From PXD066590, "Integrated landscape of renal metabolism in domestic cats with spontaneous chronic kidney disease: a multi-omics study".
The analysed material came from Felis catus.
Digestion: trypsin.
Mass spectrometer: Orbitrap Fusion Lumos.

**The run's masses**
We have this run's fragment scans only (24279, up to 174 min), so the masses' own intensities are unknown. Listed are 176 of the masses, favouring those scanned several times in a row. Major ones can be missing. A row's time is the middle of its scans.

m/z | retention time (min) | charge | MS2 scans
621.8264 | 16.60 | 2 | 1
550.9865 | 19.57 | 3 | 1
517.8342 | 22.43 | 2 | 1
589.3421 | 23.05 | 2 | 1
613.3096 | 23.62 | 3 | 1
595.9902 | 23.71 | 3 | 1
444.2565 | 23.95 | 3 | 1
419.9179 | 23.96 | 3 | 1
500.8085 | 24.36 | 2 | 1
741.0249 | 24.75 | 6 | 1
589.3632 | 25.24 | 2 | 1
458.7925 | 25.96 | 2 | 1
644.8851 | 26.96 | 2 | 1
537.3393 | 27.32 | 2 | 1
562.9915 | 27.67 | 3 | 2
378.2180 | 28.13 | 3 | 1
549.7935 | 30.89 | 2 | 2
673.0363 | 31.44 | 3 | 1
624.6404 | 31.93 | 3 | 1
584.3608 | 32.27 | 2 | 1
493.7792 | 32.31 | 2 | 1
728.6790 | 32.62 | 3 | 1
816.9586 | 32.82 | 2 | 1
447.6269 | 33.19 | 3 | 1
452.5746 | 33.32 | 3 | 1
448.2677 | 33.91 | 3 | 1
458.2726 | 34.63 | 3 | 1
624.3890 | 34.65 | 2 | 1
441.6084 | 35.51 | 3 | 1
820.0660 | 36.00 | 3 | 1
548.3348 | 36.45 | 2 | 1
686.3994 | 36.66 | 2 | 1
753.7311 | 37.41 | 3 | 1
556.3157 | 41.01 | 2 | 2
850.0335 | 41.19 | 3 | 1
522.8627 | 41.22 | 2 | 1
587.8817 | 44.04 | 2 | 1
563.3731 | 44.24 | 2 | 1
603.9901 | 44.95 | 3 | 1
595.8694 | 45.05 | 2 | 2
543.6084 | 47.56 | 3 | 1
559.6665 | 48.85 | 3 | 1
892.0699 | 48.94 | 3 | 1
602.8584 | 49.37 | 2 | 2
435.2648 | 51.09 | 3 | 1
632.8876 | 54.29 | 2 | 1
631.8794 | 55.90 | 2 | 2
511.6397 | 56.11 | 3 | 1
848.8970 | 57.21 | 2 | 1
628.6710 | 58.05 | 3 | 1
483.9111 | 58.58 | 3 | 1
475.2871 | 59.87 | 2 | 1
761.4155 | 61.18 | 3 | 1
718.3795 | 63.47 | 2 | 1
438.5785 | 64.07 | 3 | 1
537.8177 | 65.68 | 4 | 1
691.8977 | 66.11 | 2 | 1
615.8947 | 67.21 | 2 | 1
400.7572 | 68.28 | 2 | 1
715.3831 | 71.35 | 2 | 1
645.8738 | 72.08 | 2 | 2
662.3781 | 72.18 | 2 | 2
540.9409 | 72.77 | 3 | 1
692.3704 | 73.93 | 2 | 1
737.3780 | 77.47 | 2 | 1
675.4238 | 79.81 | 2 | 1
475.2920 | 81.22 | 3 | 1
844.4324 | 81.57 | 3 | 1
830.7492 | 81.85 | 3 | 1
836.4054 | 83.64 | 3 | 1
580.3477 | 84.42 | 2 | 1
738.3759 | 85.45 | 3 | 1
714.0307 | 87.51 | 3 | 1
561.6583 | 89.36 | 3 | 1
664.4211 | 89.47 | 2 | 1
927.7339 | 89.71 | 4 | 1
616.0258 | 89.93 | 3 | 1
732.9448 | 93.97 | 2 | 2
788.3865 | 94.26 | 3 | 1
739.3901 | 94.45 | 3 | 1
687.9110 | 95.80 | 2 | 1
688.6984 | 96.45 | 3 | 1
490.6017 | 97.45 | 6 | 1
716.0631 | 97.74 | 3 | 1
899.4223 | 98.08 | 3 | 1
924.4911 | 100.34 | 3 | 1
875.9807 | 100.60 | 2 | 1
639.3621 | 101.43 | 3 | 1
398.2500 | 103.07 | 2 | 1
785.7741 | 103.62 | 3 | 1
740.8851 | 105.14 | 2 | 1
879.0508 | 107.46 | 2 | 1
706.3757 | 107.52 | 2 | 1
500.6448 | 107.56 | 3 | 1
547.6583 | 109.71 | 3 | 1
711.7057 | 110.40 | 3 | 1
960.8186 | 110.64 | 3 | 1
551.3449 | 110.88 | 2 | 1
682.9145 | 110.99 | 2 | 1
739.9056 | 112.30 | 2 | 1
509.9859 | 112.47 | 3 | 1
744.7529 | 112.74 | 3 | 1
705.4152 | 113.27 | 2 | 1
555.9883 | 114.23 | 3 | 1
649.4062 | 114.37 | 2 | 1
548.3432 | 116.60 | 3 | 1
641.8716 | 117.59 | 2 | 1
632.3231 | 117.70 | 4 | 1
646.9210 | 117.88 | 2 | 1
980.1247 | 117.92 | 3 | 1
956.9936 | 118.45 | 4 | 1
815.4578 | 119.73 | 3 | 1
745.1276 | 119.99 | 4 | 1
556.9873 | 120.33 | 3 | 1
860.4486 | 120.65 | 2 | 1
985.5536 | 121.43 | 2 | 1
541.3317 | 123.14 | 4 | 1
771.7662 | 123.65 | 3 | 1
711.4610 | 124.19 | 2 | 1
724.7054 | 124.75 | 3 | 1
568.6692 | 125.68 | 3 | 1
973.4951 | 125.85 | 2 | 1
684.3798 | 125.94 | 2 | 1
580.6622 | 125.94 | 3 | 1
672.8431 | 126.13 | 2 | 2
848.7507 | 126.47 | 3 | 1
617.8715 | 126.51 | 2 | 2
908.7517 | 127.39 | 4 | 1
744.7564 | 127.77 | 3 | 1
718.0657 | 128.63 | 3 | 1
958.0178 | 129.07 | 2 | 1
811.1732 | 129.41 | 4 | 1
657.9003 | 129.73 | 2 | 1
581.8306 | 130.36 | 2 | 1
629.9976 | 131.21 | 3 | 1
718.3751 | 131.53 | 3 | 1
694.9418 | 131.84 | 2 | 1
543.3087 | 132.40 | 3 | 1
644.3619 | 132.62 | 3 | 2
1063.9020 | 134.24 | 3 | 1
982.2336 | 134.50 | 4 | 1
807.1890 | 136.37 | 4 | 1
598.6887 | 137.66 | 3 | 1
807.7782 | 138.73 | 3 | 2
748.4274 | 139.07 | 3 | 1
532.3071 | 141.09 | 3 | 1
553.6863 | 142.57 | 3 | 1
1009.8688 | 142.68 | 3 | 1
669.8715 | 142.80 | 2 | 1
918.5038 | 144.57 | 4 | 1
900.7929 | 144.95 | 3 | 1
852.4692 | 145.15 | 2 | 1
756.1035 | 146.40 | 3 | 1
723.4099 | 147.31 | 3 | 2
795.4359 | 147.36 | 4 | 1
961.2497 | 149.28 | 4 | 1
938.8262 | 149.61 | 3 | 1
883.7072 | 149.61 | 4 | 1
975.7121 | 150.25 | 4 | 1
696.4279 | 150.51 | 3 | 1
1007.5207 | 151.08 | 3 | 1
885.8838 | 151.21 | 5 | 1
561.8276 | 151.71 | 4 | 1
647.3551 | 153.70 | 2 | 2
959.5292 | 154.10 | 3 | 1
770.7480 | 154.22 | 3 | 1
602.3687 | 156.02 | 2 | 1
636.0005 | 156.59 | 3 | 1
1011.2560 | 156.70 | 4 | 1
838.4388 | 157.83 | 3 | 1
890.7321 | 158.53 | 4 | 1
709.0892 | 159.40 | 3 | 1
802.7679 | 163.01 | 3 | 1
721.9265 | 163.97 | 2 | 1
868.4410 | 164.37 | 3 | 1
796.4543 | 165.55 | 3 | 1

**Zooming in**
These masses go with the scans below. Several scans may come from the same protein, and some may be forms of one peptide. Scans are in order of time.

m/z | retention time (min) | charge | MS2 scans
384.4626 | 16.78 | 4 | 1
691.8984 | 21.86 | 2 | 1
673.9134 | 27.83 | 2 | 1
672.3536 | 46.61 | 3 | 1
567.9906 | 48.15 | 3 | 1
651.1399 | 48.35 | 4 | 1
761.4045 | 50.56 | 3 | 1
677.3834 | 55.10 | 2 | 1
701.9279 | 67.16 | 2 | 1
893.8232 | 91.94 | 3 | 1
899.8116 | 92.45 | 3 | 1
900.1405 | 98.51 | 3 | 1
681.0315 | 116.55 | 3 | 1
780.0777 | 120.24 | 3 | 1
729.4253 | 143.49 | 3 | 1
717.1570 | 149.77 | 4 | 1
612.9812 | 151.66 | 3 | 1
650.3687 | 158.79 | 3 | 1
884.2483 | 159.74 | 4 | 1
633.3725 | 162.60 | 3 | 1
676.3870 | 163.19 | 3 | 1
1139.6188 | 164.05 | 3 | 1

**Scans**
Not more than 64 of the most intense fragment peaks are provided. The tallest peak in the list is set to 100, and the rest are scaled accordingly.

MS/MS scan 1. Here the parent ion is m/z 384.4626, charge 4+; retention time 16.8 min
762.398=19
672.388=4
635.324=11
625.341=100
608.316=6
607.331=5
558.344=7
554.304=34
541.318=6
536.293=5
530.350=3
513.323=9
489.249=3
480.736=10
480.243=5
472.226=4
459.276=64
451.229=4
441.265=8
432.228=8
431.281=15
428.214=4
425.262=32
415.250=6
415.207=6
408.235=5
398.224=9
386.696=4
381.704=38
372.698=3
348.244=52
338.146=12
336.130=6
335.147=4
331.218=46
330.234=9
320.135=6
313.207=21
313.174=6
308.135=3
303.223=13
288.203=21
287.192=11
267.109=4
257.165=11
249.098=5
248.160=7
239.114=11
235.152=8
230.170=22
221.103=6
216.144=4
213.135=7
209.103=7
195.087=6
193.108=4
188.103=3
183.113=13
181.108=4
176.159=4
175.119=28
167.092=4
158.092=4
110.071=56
Marked peaks:
110.071 → imm(H)
158.092 → y1-NH3
175.119 → y1
181.108 → internal-HA-CO
209.103 → internal-HA
213.135 → y3++
221.103 → internal-TH-H2O
230.170 → tag ion
239.114 → internal-TH
249.098 → internal-EH-H2O
267.109 → internal-EH
288.203 → y2
303.223 → a1
313.174 → y5++
320.135 → internal-HAE-H2O
331.218 → b1
338.146 → internal-HAE
372.698 → y6-H2O++
381.704 → y6++
408.235 → y3-NH3
425.262 → y3
431.281 → a2
432.228 → y7++
441.265 → b2-H2O
451.229 → internal-AEHL
459.276 → b2
480.243 → y8-H2O++
480.736 → y8-NH3++
489.249 → y8++
530.350 → a3
536.293 → y4-H2O
541.318 → b3-NH3
554.304 → y4
558.344 → b3
607.331 → y5-H2O
608.316 → y5-NH3
625.341 → y5
672.388 → b4
762.398 → y6
Peptide: (tmt)-TQVNTHAEHLR
Reliability: high, 99%
Protein: Apolipoprotein A-IV (APOA4, M3W955)

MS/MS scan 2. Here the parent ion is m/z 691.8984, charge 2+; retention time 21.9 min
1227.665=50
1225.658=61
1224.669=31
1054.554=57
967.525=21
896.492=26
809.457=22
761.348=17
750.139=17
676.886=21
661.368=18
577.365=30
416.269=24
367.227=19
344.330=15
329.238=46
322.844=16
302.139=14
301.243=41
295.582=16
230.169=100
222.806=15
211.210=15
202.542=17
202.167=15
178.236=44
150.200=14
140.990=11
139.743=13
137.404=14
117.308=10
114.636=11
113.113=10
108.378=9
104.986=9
Marked peaks:
230.169 → tag ion
301.243 → a1
329.238 → b1
416.269 → b2
661.368 → b5
809.457 → y6
896.492 → y7
967.525 → y8
1054.554 → y9
Peptide: (tmt)-VSASSASTSK(tmt)
Reliability: high, 99%
Protein: Calpastatin (CAST, A0ABI7WUM1)

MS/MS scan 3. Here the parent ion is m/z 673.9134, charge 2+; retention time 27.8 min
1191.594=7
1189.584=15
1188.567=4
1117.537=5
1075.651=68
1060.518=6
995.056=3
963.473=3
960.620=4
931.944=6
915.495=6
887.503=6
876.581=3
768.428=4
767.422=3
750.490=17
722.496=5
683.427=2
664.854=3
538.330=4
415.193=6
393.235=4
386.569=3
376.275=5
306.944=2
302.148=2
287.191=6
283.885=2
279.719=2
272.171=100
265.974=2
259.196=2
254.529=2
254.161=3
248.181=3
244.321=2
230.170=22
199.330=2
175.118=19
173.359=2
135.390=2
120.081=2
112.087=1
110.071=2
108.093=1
Marked peaks:
112.087 → imm(R-NH3)
175.118 → y1
230.170 → tag ion
254.161 → y2-H2O
272.171 → y2
393.235 → b1
538.330 → b5++
683.427 → internal-K(tmt)PLD
722.496 → a2
750.490 → b2
960.620 → b4
1075.651 → b5
Peptide: (tmt)-YK(tmt)PLDPR
Reliability: fairly high, 90%
Protein: Transketolase (TKT, A0ABI7YVR3)

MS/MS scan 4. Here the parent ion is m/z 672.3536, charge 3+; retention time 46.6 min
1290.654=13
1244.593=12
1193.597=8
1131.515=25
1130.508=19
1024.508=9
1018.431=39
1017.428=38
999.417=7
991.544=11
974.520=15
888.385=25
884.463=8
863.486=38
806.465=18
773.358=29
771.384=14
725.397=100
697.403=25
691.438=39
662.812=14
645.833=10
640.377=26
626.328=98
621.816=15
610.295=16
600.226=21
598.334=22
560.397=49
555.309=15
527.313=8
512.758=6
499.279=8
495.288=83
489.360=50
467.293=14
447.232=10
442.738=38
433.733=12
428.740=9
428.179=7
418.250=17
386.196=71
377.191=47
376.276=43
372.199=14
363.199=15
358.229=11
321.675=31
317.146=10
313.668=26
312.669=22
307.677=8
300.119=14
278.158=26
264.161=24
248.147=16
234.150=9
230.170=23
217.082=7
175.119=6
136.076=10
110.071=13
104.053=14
Marked peaks:
104.053 → imm(M)
110.071 → imm(H)
230.170 → tag ion
248.147 → b3++
300.119 → internal-PSD
313.668 → b4++
358.229 → b2
363.199 → b5++
376.276 → y1
428.179 → internal-PSDQ
467.293 → a3
489.360 → y2
495.288 → b3
512.758 → b8++
560.397 → y3
598.334 → a4
600.226 → internal-PSDQGD
626.328 → b4
645.833 → y10++
662.812 → b11++
691.438 → y4
697.403 → a5
725.397 → b5
806.465 → y5
863.486 → y6
974.520 → y7-NH3
991.544 → y7
1024.508 → b8
1193.597 → y9
1290.654 → y10
Peptide: (tmt)-AGHMVPSDQGDMALK(tmt)
Reliability: high, 99%
Protein: Carboxypeptidase (SCPEP1, A0ABI7ZWC6)
Probable second peptide in the scan: (tmt)-STHSELLEDYYQSGR, charge 3, m/z 672.00; its peaks: y1 175.119, b2 418.250, y4 447.232, b3 555.309, y5 610.295, b5 771.384, y6 773.358, b6 884.463, y7 888.385, y8 1017.428, y9 1130.508

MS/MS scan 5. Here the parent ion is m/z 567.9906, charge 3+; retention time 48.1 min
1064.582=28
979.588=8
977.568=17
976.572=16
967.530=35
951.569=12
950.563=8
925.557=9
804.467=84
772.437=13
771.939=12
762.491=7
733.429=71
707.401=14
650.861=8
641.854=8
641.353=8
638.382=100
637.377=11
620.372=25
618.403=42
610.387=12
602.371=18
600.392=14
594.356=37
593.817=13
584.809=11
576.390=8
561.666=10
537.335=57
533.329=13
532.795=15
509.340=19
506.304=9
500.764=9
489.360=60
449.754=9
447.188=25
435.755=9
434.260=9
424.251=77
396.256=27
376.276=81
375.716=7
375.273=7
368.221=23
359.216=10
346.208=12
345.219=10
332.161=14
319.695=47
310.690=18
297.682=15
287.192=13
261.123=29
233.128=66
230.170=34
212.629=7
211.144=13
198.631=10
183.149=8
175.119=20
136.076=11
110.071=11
Marked peaks:
110.071 → imm(H)
136.076 → imm(Y)
212.629 → b2++
230.170 → tag ion
233.128 → internal-PY-CO
261.123 → internal-PY
287.192 → b1
310.690 → b4-H2O++
319.695 → b4++
332.161 → internal-PYA
359.216 → b5-H2O++
368.221 → b5++
376.276 → y1
396.256 → a2
424.251 → b2
447.188 → internal-PYAD
449.754 → b6++
489.360 → y2
509.340 → a3
532.795 → y7++
537.335 → b3
600.392 → y3-H2O
610.387 → a4
618.403 → y3
620.372 → b4-H2O
638.382 → b4
733.429 → y4
804.467 → y5
967.530 → y6
1064.582 → y7
Peptide: (tmt)-GHLTPYADELK(tmt)
Reliability: high, 99%
Protein: Apolipoprotein A-IV (APOA4, M3W955)

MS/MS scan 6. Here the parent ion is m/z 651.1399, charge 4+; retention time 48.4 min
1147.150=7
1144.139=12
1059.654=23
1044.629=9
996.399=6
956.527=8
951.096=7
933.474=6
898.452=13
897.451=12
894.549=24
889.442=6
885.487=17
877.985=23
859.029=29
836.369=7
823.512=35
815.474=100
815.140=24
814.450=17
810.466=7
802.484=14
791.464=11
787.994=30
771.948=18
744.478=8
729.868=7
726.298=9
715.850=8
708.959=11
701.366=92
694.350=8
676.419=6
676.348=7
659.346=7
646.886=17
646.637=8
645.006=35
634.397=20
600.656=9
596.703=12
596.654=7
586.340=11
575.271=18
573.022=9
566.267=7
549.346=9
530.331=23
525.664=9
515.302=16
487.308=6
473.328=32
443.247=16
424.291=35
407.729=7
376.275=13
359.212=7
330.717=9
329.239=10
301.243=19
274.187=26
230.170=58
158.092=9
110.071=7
Marked peaks:
230.170 → tag ion
359.212 → b1
376.275 → y1
424.291 → y3++
487.308 → a3
515.302 → b3
525.664 → y8+++
530.331 → y5++
549.346 → y9+++
573.022 → y10+++
586.340 → b4
596.703 → y11+++
634.397 → y12+++
646.637 → parent-H2O++++
646.886 → parent-NH3++++
701.366 → b5
708.959 → y6++
744.478 → y7++
771.948 → b12++
787.994 → y8++
814.450 → b6
823.512 → y9++
859.029 → y10++
877.985 → b14++
885.487 → b7
894.549 → y11++
951.096 → y12++
956.527 → b8
1059.654 → y5
Peptide: (tmt)-EGVADIAAASAK(tmt)PDNK(tmt)K(tmt)
Reliability: high, 99%
Protein: Calpastatin (CAST, A0ABI7WUM1)

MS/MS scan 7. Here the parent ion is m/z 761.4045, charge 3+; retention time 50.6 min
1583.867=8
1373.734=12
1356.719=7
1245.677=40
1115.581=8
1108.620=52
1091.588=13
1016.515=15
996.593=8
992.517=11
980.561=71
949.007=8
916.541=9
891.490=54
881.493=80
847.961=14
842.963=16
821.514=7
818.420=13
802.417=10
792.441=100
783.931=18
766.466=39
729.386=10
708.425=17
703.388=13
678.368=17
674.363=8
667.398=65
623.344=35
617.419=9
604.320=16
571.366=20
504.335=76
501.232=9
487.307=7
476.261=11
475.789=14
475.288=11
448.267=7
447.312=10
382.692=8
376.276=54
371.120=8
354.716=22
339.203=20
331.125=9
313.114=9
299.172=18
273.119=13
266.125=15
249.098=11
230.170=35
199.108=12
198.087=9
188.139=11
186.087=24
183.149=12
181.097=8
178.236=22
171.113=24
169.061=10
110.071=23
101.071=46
Marked peaks:
101.071 → imm(Q)
110.071 → imm(H)
171.113 → b2
181.097 → internal-PT-H2O
186.087 → internal-GQ
199.108 → internal-PT
230.170 → tag ion
266.125 → internal-QH
273.119 → internal-GQS
299.172 → b3
313.114 → internal-QSD-H2O
331.125 → internal-QSD
339.203 → internal-PLQ
376.276 → y1
476.261 → internal-PLQH
487.307 → y2-NH3
501.232 → b5
504.335 → y2
604.320 → internal-PLQHQ
623.344 → y8++
667.398 → y3
674.363 → internal-PTPLQH
678.368 → y9-H2O++
703.388 → internal-PLQHQV
766.466 → y4
783.931 → y11-NH3++
792.441 → y11++
842.963 → y12++
881.493 → y5
891.490 → y13++
949.007 → y14++
980.561 → y6
992.517 → y15++
1091.588 → y7-NH3
1108.620 → y7
1245.677 → y8
1356.719 → y9-NH3
1373.734 → y9
1583.867 → y11
Peptide: LGQSDPTPLQHQVDVYQK(tmt)
Reliability: high, 99%
Protein: Transketolase (TKT, A0ABI7YVR3)

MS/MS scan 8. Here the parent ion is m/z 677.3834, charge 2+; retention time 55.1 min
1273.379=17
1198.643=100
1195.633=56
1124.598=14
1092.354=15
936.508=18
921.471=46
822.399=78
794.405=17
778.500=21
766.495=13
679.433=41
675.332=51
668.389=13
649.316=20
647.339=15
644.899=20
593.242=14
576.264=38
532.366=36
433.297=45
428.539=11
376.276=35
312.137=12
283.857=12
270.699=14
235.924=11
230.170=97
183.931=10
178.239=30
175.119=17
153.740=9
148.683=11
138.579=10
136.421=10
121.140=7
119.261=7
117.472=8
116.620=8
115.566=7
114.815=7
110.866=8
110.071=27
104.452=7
Marked peaks:
230.170 → tag ion
376.276 → y1
433.297 → y2
532.366 → y3
576.264 → b3
647.339 → a4
675.332 → b4
679.433 → y4
778.500 → y5
794.405 → a5
822.399 → b5
921.471 → b6
Peptide: (tmt)-GC(cam)EVFVGK(tmt)
Reliability: high, 99%
Protein: RNA-binding protein 47 (RBM47, A0ABI7YPA3)

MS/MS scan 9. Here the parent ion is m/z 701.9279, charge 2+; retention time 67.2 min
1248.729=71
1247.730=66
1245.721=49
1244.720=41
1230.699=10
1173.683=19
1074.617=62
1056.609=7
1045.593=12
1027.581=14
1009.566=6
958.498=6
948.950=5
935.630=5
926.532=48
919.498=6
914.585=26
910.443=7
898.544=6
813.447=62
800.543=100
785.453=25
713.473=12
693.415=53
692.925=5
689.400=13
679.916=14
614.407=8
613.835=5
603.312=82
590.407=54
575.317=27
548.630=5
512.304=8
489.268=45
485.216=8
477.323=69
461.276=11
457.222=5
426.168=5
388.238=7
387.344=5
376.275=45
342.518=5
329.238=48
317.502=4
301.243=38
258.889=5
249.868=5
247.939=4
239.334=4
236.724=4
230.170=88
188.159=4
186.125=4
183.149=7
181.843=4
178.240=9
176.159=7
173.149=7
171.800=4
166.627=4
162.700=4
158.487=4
Marked peaks:
230.170 → tag ion
301.243 → a1
329.238 → b1
376.275 → y1
461.276 → a2
477.323 → y2
485.216 → internal-C(cam)NPI
489.268 → b2
575.317 → a3
590.407 → y3
603.312 → b3
692.925 → parent-H2O++
693.415 → parent-NH3++
785.453 → a5
800.543 → y5
813.447 → b5
914.585 → y6
926.532 → b6
1009.566 → b7-H2O
1027.581 → b7
1056.609 → y7-H2O
1074.617 → y7
Peptide: (tmt)-VC(cam)NPIITK(tmt)
Reliability: high, 99%
Protein: Heat shock protein family A (Hsp70) member 8 (HSPA8, A0ABI7YYV4)

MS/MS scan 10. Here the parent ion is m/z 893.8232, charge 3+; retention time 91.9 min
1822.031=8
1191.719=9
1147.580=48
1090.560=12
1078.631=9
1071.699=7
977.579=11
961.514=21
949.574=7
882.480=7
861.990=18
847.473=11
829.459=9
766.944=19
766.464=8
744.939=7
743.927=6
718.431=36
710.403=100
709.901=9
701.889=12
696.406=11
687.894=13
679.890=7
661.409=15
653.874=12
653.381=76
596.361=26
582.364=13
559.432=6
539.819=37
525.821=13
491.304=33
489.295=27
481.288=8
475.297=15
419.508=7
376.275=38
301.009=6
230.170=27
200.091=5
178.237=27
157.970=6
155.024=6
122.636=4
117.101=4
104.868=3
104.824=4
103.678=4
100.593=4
Marked peaks:
230.170 → tag ion
376.275 → y1
489.295 → b4++
491.304 → y2
539.819 → b5++
559.432 → a1
596.361 → b6++
653.381 → b7++
661.409 → y4
701.889 → b8-NH3++
710.403 → b8++
718.431 → y5
766.944 → b9++
829.459 → y6-H2O
847.473 → y6
961.514 → y7
977.579 → b4
1078.631 → b5
1090.560 → y8
1147.580 → y9
1191.719 → b6
Peptide: (tmt)-K(tmt)FNETLNNIGENEGGIDK(tmt)
Reliability: high, 99%
Protein: 1,4-alpha-glucan-branching enzyme (GBE1, Q6T308)

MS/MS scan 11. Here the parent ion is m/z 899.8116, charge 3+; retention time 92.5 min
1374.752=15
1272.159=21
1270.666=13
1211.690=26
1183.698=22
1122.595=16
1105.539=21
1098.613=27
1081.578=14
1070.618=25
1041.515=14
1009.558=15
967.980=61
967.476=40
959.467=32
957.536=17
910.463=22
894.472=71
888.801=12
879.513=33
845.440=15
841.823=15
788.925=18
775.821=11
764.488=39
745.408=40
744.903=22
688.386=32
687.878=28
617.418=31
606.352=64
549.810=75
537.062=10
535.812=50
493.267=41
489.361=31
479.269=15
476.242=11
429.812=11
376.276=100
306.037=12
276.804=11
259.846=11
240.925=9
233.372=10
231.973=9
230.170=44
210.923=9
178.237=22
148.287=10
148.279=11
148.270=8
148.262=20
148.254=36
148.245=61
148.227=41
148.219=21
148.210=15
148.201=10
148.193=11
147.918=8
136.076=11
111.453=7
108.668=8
Marked peaks:
136.076 → imm(Y)
230.170 → tag ion
376.276 → y1
489.361 → y2
493.267 → b7++
549.810 → b8++
606.352 → b9++
617.418 → y3
687.878 → b10++
688.386 → b10++ isotope
744.903 → b11++
764.488 → y4
845.440 → b13++
879.513 → y5
967.476 → b15++
967.980 → b15++ isotope
1070.618 → a8
1081.578 → b8-NH3
1098.613 → b8
1122.595 → y7
1183.698 → a9
1211.690 → b9
1374.752 → b10
Peptide: (tmt)-TSRPENAIIYNSNEDFQIK(tmt)
Reliability: high, 99%
Protein: Transketolase (TKT, A0ABI7YVR3)

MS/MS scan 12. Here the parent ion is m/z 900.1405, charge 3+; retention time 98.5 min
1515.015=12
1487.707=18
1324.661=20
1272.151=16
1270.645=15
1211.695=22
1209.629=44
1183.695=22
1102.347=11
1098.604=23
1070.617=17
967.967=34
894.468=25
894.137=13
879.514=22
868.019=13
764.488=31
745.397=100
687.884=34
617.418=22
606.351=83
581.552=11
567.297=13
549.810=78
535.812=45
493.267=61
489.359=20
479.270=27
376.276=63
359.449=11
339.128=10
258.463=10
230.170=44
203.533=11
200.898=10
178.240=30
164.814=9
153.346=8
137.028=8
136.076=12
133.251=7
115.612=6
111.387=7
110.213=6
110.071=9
Against scan 11, the neutral mass is about 0.99 Da heavier. Shared peaks include that scan's b9, b9++, b10++, y1, y2, y3, y4 and y5. Moved by the same mass, divided by the ion's charge: scan 11's b11++ to 745.397, b15++ to 967.967.
Marked peaks:
136.076 → imm(Y)
230.170 → tag ion
376.276 → y1
489.359 → y2
493.267 → b7++
549.810 → b8++
606.351 → b9++
617.418 → y3
687.884 → b10++
745.397 → b11++
764.488 → y4
879.514 → y5
894.137 → parent-H2O+++
894.468 → parent-NH3+++
967.967 → b15++
1070.617 → a8
1098.604 → b8
1183.695 → a9
1209.629 → y8
1211.695 → b9
1324.661 → y9
Peptide: (tmt)-TSRPENAIIYN(deam)SNEDFQIK(tmt)
Reliability: high, 99%
Protein: Transketolase (TKT, A0ABI7YVR3)

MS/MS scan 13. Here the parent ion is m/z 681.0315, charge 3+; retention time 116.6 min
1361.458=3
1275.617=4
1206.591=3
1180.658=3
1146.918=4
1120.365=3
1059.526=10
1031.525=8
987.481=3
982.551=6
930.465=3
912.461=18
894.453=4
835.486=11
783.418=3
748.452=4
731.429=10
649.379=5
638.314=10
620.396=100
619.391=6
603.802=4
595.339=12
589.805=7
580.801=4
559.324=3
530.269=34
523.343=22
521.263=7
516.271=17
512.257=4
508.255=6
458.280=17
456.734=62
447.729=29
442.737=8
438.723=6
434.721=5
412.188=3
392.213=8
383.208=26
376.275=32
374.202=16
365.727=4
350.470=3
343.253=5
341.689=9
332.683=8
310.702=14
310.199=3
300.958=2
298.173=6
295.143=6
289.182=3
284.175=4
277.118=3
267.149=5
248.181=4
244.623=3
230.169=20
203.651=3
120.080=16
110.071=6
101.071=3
Marked peaks:
101.071 → imm(Q)
110.071 → imm(H)
120.080 → imm(F)
230.169 → tag ion
267.149 → internal-FF-CO
277.118 → internal-EF
295.143 → internal-FF
298.173 → b3++
310.702 → y3++
332.683 → b4-H2O++
341.689 → b4++
343.253 → b1
376.275 → y1
383.208 → b5-H2O++
392.213 → b5++
447.729 → b6-H2O++
456.734 → b6++
458.280 → b2
521.263 → b7-H2O++
523.343 → y2
530.269 → b7++
595.339 → b3
603.802 → b8++
620.396 → y3
638.314 → b9-H2O++
731.429 → y4-NH3
748.452 → y4
783.418 → b5
835.486 → y5
894.453 → b6-H2O
912.461 → b6
982.551 → y6
1059.526 → b7
1206.591 → b8
1275.617 → b9-H2O
Peptide: (tmt)-LDHSTEFFSQPFK(tmt)
Reliability: high, 99%
Protein: 1,4-alpha-glucan-branching enzyme (GBE1, Q6T308)

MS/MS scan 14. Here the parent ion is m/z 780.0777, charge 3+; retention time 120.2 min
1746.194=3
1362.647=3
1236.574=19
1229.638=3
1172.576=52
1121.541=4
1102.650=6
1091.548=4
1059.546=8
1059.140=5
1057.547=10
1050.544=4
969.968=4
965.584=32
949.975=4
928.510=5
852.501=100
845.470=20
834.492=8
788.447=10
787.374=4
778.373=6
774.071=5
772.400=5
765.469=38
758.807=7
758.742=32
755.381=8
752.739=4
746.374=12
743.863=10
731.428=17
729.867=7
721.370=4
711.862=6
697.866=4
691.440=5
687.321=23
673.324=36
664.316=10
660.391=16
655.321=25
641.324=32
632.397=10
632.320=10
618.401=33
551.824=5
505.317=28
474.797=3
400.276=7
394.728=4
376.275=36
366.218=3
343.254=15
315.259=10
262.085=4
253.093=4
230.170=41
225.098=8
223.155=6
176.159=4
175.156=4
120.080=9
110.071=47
Marked peaks:
110.071 → imm(H)
120.080 → imm(F)
225.098 → internal-DH-CO
230.170 → tag ion
253.093 → internal-DH
262.085 → internal-GGM(ox)
315.259 → a1
343.254 → b1
376.275 → y1
400.276 → b2
505.317 → y2
551.824 → y7++
618.401 → y3
632.397 → a4
660.391 → b4
687.321 → b11++
731.428 → b5
743.863 → b12++
758.742 → parent-CH4SO+++
765.469 → y4
774.071 → parent-H2O+++
778.373 → b13-H2O++
787.374 → b13++
788.447 → b6
834.492 → y5-H2O
845.470 → b7
852.501 → y5
928.510 → b8-CH4SO
965.584 → y6
969.968 → y15++
1057.547 → b9-CH4SO
1102.650 → y7
1121.541 → b9
1172.576 → b10-CH4SO
1236.574 → b10
Peptide: (tmt)-LGPYAGGM(ox)EDHLSFLEK(tmt)
Reliability: high, 99%
Protein: Apolipoprotein A-IV (APOA4, M3W955)

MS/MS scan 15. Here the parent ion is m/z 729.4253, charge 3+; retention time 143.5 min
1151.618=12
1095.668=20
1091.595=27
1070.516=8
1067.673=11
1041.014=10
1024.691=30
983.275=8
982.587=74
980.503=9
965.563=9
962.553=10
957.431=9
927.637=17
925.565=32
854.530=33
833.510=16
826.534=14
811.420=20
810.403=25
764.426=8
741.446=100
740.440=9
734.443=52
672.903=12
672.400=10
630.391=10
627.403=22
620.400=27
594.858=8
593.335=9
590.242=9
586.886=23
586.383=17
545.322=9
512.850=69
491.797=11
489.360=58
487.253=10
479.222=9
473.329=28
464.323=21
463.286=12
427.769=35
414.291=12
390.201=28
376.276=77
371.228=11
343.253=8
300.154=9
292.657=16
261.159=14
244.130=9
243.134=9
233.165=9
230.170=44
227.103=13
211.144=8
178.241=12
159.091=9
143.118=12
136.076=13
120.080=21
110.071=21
Marked peaks:
230.170 → tag ion
243.134 → internal-IE
300.154 → internal-GIE
343.253 → b1
376.276 → y1
414.291 → b2
489.360 → y2
620.400 → y3
627.403 → b4
734.443 → y4
741.446 → b5
826.534 → a6
833.510 → y5
854.530 → b6
925.565 → b7
962.553 → y6
965.563 → b8-NH3
982.587 → b8
1067.673 → a9
1091.595 → y7
1095.668 → b9
Peptide: (tmt)-LAVNNIAGIEEVNMIK(tmt)
Reliability: high, 99%
Protein: Transcription factor BTF3 (BTF3L4, A0ABI7YSI8)

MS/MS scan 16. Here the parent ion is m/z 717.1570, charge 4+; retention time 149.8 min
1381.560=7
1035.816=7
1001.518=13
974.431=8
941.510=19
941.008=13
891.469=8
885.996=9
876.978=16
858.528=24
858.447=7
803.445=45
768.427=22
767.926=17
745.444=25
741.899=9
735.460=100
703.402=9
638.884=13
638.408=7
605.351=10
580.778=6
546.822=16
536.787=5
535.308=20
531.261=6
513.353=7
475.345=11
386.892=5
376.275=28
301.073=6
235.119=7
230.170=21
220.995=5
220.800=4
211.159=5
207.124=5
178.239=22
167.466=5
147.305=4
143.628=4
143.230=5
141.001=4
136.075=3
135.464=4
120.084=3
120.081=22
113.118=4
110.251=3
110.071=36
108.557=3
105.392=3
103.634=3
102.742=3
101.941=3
Marked peaks:
110.071 → imm(H)
120.081 → imm(F)
136.075 → imm(Y)
207.124 → internal-PH-CO
230.170 → tag ion
235.119 → internal-PH
376.275 → y1
475.345 → y2
535.308 → b3
546.822 → b8++
638.408 → y3
638.884 → b10++
703.402 → b11++
735.460 → y4
745.444 → b5
767.926 → b12++
768.427 → b12++ isotope
803.445 → b13++
858.528 → b6
876.978 → b14++
941.008 → b15++
941.510 → b15++ isotope
Peptide: (tmt)-SFAPILPHLAEEAFQHIPYVK(tmt)
Reliability: high, 99%
Protein: isoleucine--tRNA ligase (IARS2, A0ABI7W322)

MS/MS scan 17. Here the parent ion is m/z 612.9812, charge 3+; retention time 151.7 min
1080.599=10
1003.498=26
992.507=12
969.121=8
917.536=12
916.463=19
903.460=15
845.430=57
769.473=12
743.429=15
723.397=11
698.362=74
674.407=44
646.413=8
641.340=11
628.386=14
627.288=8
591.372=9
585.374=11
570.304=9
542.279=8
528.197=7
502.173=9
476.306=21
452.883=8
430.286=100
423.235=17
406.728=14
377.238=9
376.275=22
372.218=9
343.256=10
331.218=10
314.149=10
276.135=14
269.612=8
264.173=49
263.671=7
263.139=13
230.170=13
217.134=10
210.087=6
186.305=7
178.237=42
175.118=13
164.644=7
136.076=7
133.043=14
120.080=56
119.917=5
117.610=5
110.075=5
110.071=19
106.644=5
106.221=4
Marked peaks:
120.080 → imm(F)
133.043 → imm(C(cam))
175.118 → y1
230.170 → tag ion
276.135 → internal-AFG
331.218 → b1
423.235 → y3
430.286 → b2
570.304 → y4
641.340 → y5
646.413 → a4
674.407 → b4
698.362 → y6
845.430 → y7
903.460 → b6-H2O
916.463 → y8
992.507 → b7
1003.498 → y9
Peptide: (tmt)-TVPFC(cam)SAFGAFFTR
Reliability: high, 99%
Protein: Transketolase (TKT, A0ABI7YVR3)

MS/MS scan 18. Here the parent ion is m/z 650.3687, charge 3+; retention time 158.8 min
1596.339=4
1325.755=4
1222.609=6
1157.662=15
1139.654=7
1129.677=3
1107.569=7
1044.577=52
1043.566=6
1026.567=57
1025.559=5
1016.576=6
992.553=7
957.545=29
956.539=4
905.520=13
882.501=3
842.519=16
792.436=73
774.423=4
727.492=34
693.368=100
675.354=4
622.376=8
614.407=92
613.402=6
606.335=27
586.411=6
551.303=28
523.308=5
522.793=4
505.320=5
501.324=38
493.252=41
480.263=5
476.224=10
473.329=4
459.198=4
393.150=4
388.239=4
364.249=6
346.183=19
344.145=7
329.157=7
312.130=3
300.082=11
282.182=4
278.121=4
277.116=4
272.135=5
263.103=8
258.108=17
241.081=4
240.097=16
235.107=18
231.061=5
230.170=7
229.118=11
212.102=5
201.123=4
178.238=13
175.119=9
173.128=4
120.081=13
Marked peaks:
120.081 → imm(F)
173.128 → internal-SL-CO
175.119 → y1
201.123 → internal-SL
229.118 → internal-LD
230.170 → tag ion
231.061 → internal-DD
272.135 → y2-NH3
329.157 → y3-NH3
344.145 → internal-LDD
346.183 → y3
388.239 → b2
473.329 → a3
476.224 → y4-NH3
493.252 → y4
501.324 → b3
586.411 → a4
606.335 → y5
614.407 → b4
675.354 → y6-H2O
693.368 → y6
727.492 → b5
774.423 → y7-H2O
792.436 → y7
842.519 → b6
905.520 → y8
957.545 → b7
992.553 → y9
1016.576 → a8
1026.567 → b8-H2O
1044.577 → b8
1107.569 → y10
1139.654 → b9-H2O
1157.662 → b9
1222.609 → y11
1325.755 → b11-H2O
Peptide: (tmt)-TGLLLDDSLVSLFGNR
Reliability: high, 99%
Protein: Peroxiredoxin-5 (A0ABI7YRC6)

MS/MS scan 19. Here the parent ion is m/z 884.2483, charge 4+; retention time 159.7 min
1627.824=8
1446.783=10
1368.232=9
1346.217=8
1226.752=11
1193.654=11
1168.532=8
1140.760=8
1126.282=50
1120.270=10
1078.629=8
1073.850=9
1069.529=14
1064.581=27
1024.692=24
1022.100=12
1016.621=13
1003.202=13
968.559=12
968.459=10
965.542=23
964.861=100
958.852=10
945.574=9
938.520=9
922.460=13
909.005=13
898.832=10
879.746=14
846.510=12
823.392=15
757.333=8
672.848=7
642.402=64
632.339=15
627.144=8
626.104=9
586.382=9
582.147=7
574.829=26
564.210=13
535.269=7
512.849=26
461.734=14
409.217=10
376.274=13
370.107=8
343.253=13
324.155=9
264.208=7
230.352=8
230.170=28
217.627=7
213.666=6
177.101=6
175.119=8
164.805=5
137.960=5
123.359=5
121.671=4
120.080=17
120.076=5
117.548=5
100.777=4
Marked peaks:
120.080 → imm(F)
175.119 → y1
230.170 → tag ion
343.253 → b1
574.829 → y10++
632.339 → y11++
642.402 → b4
879.746 → parent-H2O++++
898.832 → y23+++
909.005 → b14++
938.520 → y17++
964.861 → y25+++
965.542 → b15++
968.559 → b8
1003.202 → y26+++
1022.100 → b16++
1064.581 → y28+++
1078.629 → b17++
1193.654 → b19++
1446.783 → y25++
Peptide: (tmt)-LLADPTGAFGK(tmt)ETGLLLDDSLVSLFGNRR
Reliability: fairly high, 90%
Protein: Peroxiredoxin-5 (A0ABI7YRC6)

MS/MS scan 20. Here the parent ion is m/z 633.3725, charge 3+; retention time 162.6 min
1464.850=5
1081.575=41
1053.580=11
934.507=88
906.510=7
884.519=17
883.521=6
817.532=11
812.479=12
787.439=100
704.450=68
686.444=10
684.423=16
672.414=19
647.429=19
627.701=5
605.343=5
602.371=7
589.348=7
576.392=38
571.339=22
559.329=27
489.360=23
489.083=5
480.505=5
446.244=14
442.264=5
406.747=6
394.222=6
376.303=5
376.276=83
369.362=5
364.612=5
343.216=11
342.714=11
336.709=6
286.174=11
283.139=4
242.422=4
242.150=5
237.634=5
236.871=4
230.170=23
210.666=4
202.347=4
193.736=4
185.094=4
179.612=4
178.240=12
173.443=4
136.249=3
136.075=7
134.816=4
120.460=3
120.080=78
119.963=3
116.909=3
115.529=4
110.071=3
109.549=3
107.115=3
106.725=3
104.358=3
Marked peaks:
120.080 → imm(F)
230.170 → tag ion
242.150 → internal-LGA
376.276 → y1
446.244 → b2
489.360 → y2
559.329 → b3
576.392 → y3
605.343 → y9-NH3++
627.701 → parent-NH3+++
647.429 → y4
672.414 → b4
686.444 → y5-H2O
704.450 → y5
787.439 → b5
817.532 → y6
906.510 → a6
934.507 → b6
1053.580 → a7
1081.575 → b7
Peptide: (tmt)-SEIIDFFLGASLK(tmt)
Reliability: high, 99%
Protein: Small ribosomal subunit protein uS5 (RPS2, A0ABI7WAC1)

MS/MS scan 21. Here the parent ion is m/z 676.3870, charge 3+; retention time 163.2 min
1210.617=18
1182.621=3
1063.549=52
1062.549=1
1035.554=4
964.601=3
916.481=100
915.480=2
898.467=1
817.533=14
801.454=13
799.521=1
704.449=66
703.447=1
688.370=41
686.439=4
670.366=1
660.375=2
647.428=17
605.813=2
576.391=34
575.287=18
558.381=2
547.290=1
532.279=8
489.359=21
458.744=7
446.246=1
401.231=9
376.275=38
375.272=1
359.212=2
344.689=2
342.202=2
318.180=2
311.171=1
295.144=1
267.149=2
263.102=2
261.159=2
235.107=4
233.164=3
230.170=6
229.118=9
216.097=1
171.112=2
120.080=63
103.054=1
Relative to scan 20, this peptide measures about 129.04 Da heavier. The peaks in common include that scan's y1, y2, y3, y4, y5 and y6. Moved by the same mass: that scan's b2 to 575.287 (b3 here), b3 to 688.370 (b4 here), b4 to 801.454 (b5 here), b5 to 916.481 (b6 here), b6 to 1063.549 (b7 here).
Marked peaks:
120.080 → imm(F)
171.112 → internal-LG
216.097 → internal-GAS
229.118 → internal-ID
230.170 → tag ion
233.164 → internal-FL-CO
235.107 → internal-DF-CO
261.159 → internal-FL
263.102 → internal-DF
267.149 → internal-FF-CO
295.144 → internal-FF
318.180 → internal-FLG
342.202 → internal-IID
359.212 → b1
376.275 → y1
446.246 → b2
489.359 → y2
547.290 → a3
558.381 → y3-H2O
575.287 → b3
576.391 → y3
647.428 → y4
660.375 → a4
670.366 → b4-H2O
686.439 → y5-H2O
688.370 → b4
704.449 → y5
799.521 → y6-H2O
801.454 → b5
817.533 → y6
898.467 → b6-H2O
916.481 → b6
964.601 → y7
1035.554 → a7
1063.549 → b7
1182.621 → a8
1210.617 → b8
Peptide: (tmt)-ESEIIDFFLGASLK(tmt)
Reliability: high, 99%
Protein: Small ribosomal subunit protein uS5 (RPS2, A0ABI7WAC1)

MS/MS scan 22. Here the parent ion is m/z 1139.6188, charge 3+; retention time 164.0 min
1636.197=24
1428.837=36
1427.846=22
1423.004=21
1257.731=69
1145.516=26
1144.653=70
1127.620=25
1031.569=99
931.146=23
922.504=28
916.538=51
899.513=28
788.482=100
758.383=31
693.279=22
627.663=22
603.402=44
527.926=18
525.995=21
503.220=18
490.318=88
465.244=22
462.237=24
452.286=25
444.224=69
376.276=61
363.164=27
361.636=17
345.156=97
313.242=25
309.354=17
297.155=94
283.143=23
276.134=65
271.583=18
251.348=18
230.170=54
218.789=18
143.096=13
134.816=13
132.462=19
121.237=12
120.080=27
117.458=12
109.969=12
Marked peaks:
120.080 → imm(F)
230.170 → tag ion
276.134 → b2
297.155 → internal-PAQ
345.156 → b3-H2O
363.164 → b3
376.276 → y1
444.224 → b4-H2O
452.286 → internal-PLLQ
462.237 → b4
490.318 → y2
603.402 → y3
758.383 → b7
788.482 → y5
899.513 → y6-NH3
916.538 → y6
1031.569 → y7
1127.620 → y8-NH3
1144.653 → y8
1257.731 → y9
1427.846 → y11
Peptide: FQSVPAQPGQTSPLLQYFGILLDQGQLNK(tmt)
Reliability: fairly high, 90%
Protein: Clathrin heavy chain (CLTC, A0ABI7Z5T9)

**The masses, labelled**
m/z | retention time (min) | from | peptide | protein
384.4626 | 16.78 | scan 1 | (tmt)-TQVNTHAEHLR | APOA4
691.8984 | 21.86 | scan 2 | (tmt)-VSASSASTSK(tmt) | CAST
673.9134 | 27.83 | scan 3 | (tmt)-YK(tmt)PLDPR | TKT
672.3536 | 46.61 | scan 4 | (tmt)-AGHMVPSDQGDMALK(tmt) | SCPEP1
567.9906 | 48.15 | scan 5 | (tmt)-GHLTPYADELK(tmt) | APOA4
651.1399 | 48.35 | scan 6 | (tmt)-EGVADIAAASAK(tmt)PDNK(tmt)K(tmt) | CAST
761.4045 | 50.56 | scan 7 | LGQSDPTPLQHQVDVYQK(tmt) | TKT
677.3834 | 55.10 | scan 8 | (tmt)-GC(cam)EVFVGK(tmt) | RBM47
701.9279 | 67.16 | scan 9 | (tmt)-VC(cam)NPIITK(tmt) | HSPA8
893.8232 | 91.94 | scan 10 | (tmt)-K(tmt)FNETLNNIGENEGGIDK(tmt) | GBE1
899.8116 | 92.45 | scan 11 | (tmt)-TSRPENAIIYNSNEDFQIK(tmt) | TKT
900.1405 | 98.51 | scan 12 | (tmt)-TSRPENAIIYN(deam)SNEDFQIK(tmt) | TKT
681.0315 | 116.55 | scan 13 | (tmt)-LDHSTEFFSQPFK(tmt) | GBE1
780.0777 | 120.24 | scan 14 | (tmt)-LGPYAGGM(ox)EDHLSFLEK(tmt) | APOA4
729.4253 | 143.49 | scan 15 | (tmt)-LAVNNIAGIEEVNMIK(tmt) | BTF3L4
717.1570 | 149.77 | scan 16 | (tmt)-SFAPILPHLAEEAFQHIPYVK(tmt) | IARS2
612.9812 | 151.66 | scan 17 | (tmt)-TVPFC(cam)SAFGAFFTR | TKT
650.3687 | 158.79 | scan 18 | (tmt)-TGLLLDDSLVSLFGNR | Peroxiredoxin-5 (A0ABI7YRC6)
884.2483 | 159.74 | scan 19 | (tmt)-LLADPTGAFGK(tmt)ETGLLLDDSLVSLFGNRR | Peroxiredoxin-5 (A0ABI7YRC6)
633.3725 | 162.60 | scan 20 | (tmt)-SEIIDFFLGASLK(tmt) | RPS2
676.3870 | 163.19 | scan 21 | (tmt)-ESEIIDFFLGASLK(tmt) | RPS2
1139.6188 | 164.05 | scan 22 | FQSVPAQPGQTSPLLQYFGILLDQGQLNK(tmt) | CLTC

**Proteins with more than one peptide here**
- Scans 1, 5 and 14: 3 peptides of Apolipoprotein A-IV (APOA4, M3W955). These scans cover residues 144-154, 199-209 and 329-345 of its 382 residues.
- Scans 2 and 6: 2 peptides of Calpastatin (CAST, A0ABI7WUM1). These scans cover residues 71-80 and 195-211 of its 799 residues.
- Scans 3, 7, 11, 12 and 17: 4 peptides of Transketolase (TKT, A0ABI7YVR3). These scans cover residues 58-64, 250-267, 445-458 and 535-553 of its 686 residues.
- Scans 10 and 13: 2 peptides of 1,4-alpha-glucan-branching enzyme (GBE1, Q6T308). These scans cover residues 48-65 and 660-672 of its 699 residues.
- Scans 18 and 19: 2 peptides of Peroxiredoxin-5 (A0ABI7YRC6). These scans cover residues 95-123 of its 160 residues.
- Scans 20 and 21: 2 peptides of Small ribosomal subunit protein uS5 (RPS2, A0ABI7WAC1). These scans cover residues 106-119 of its 309 residues.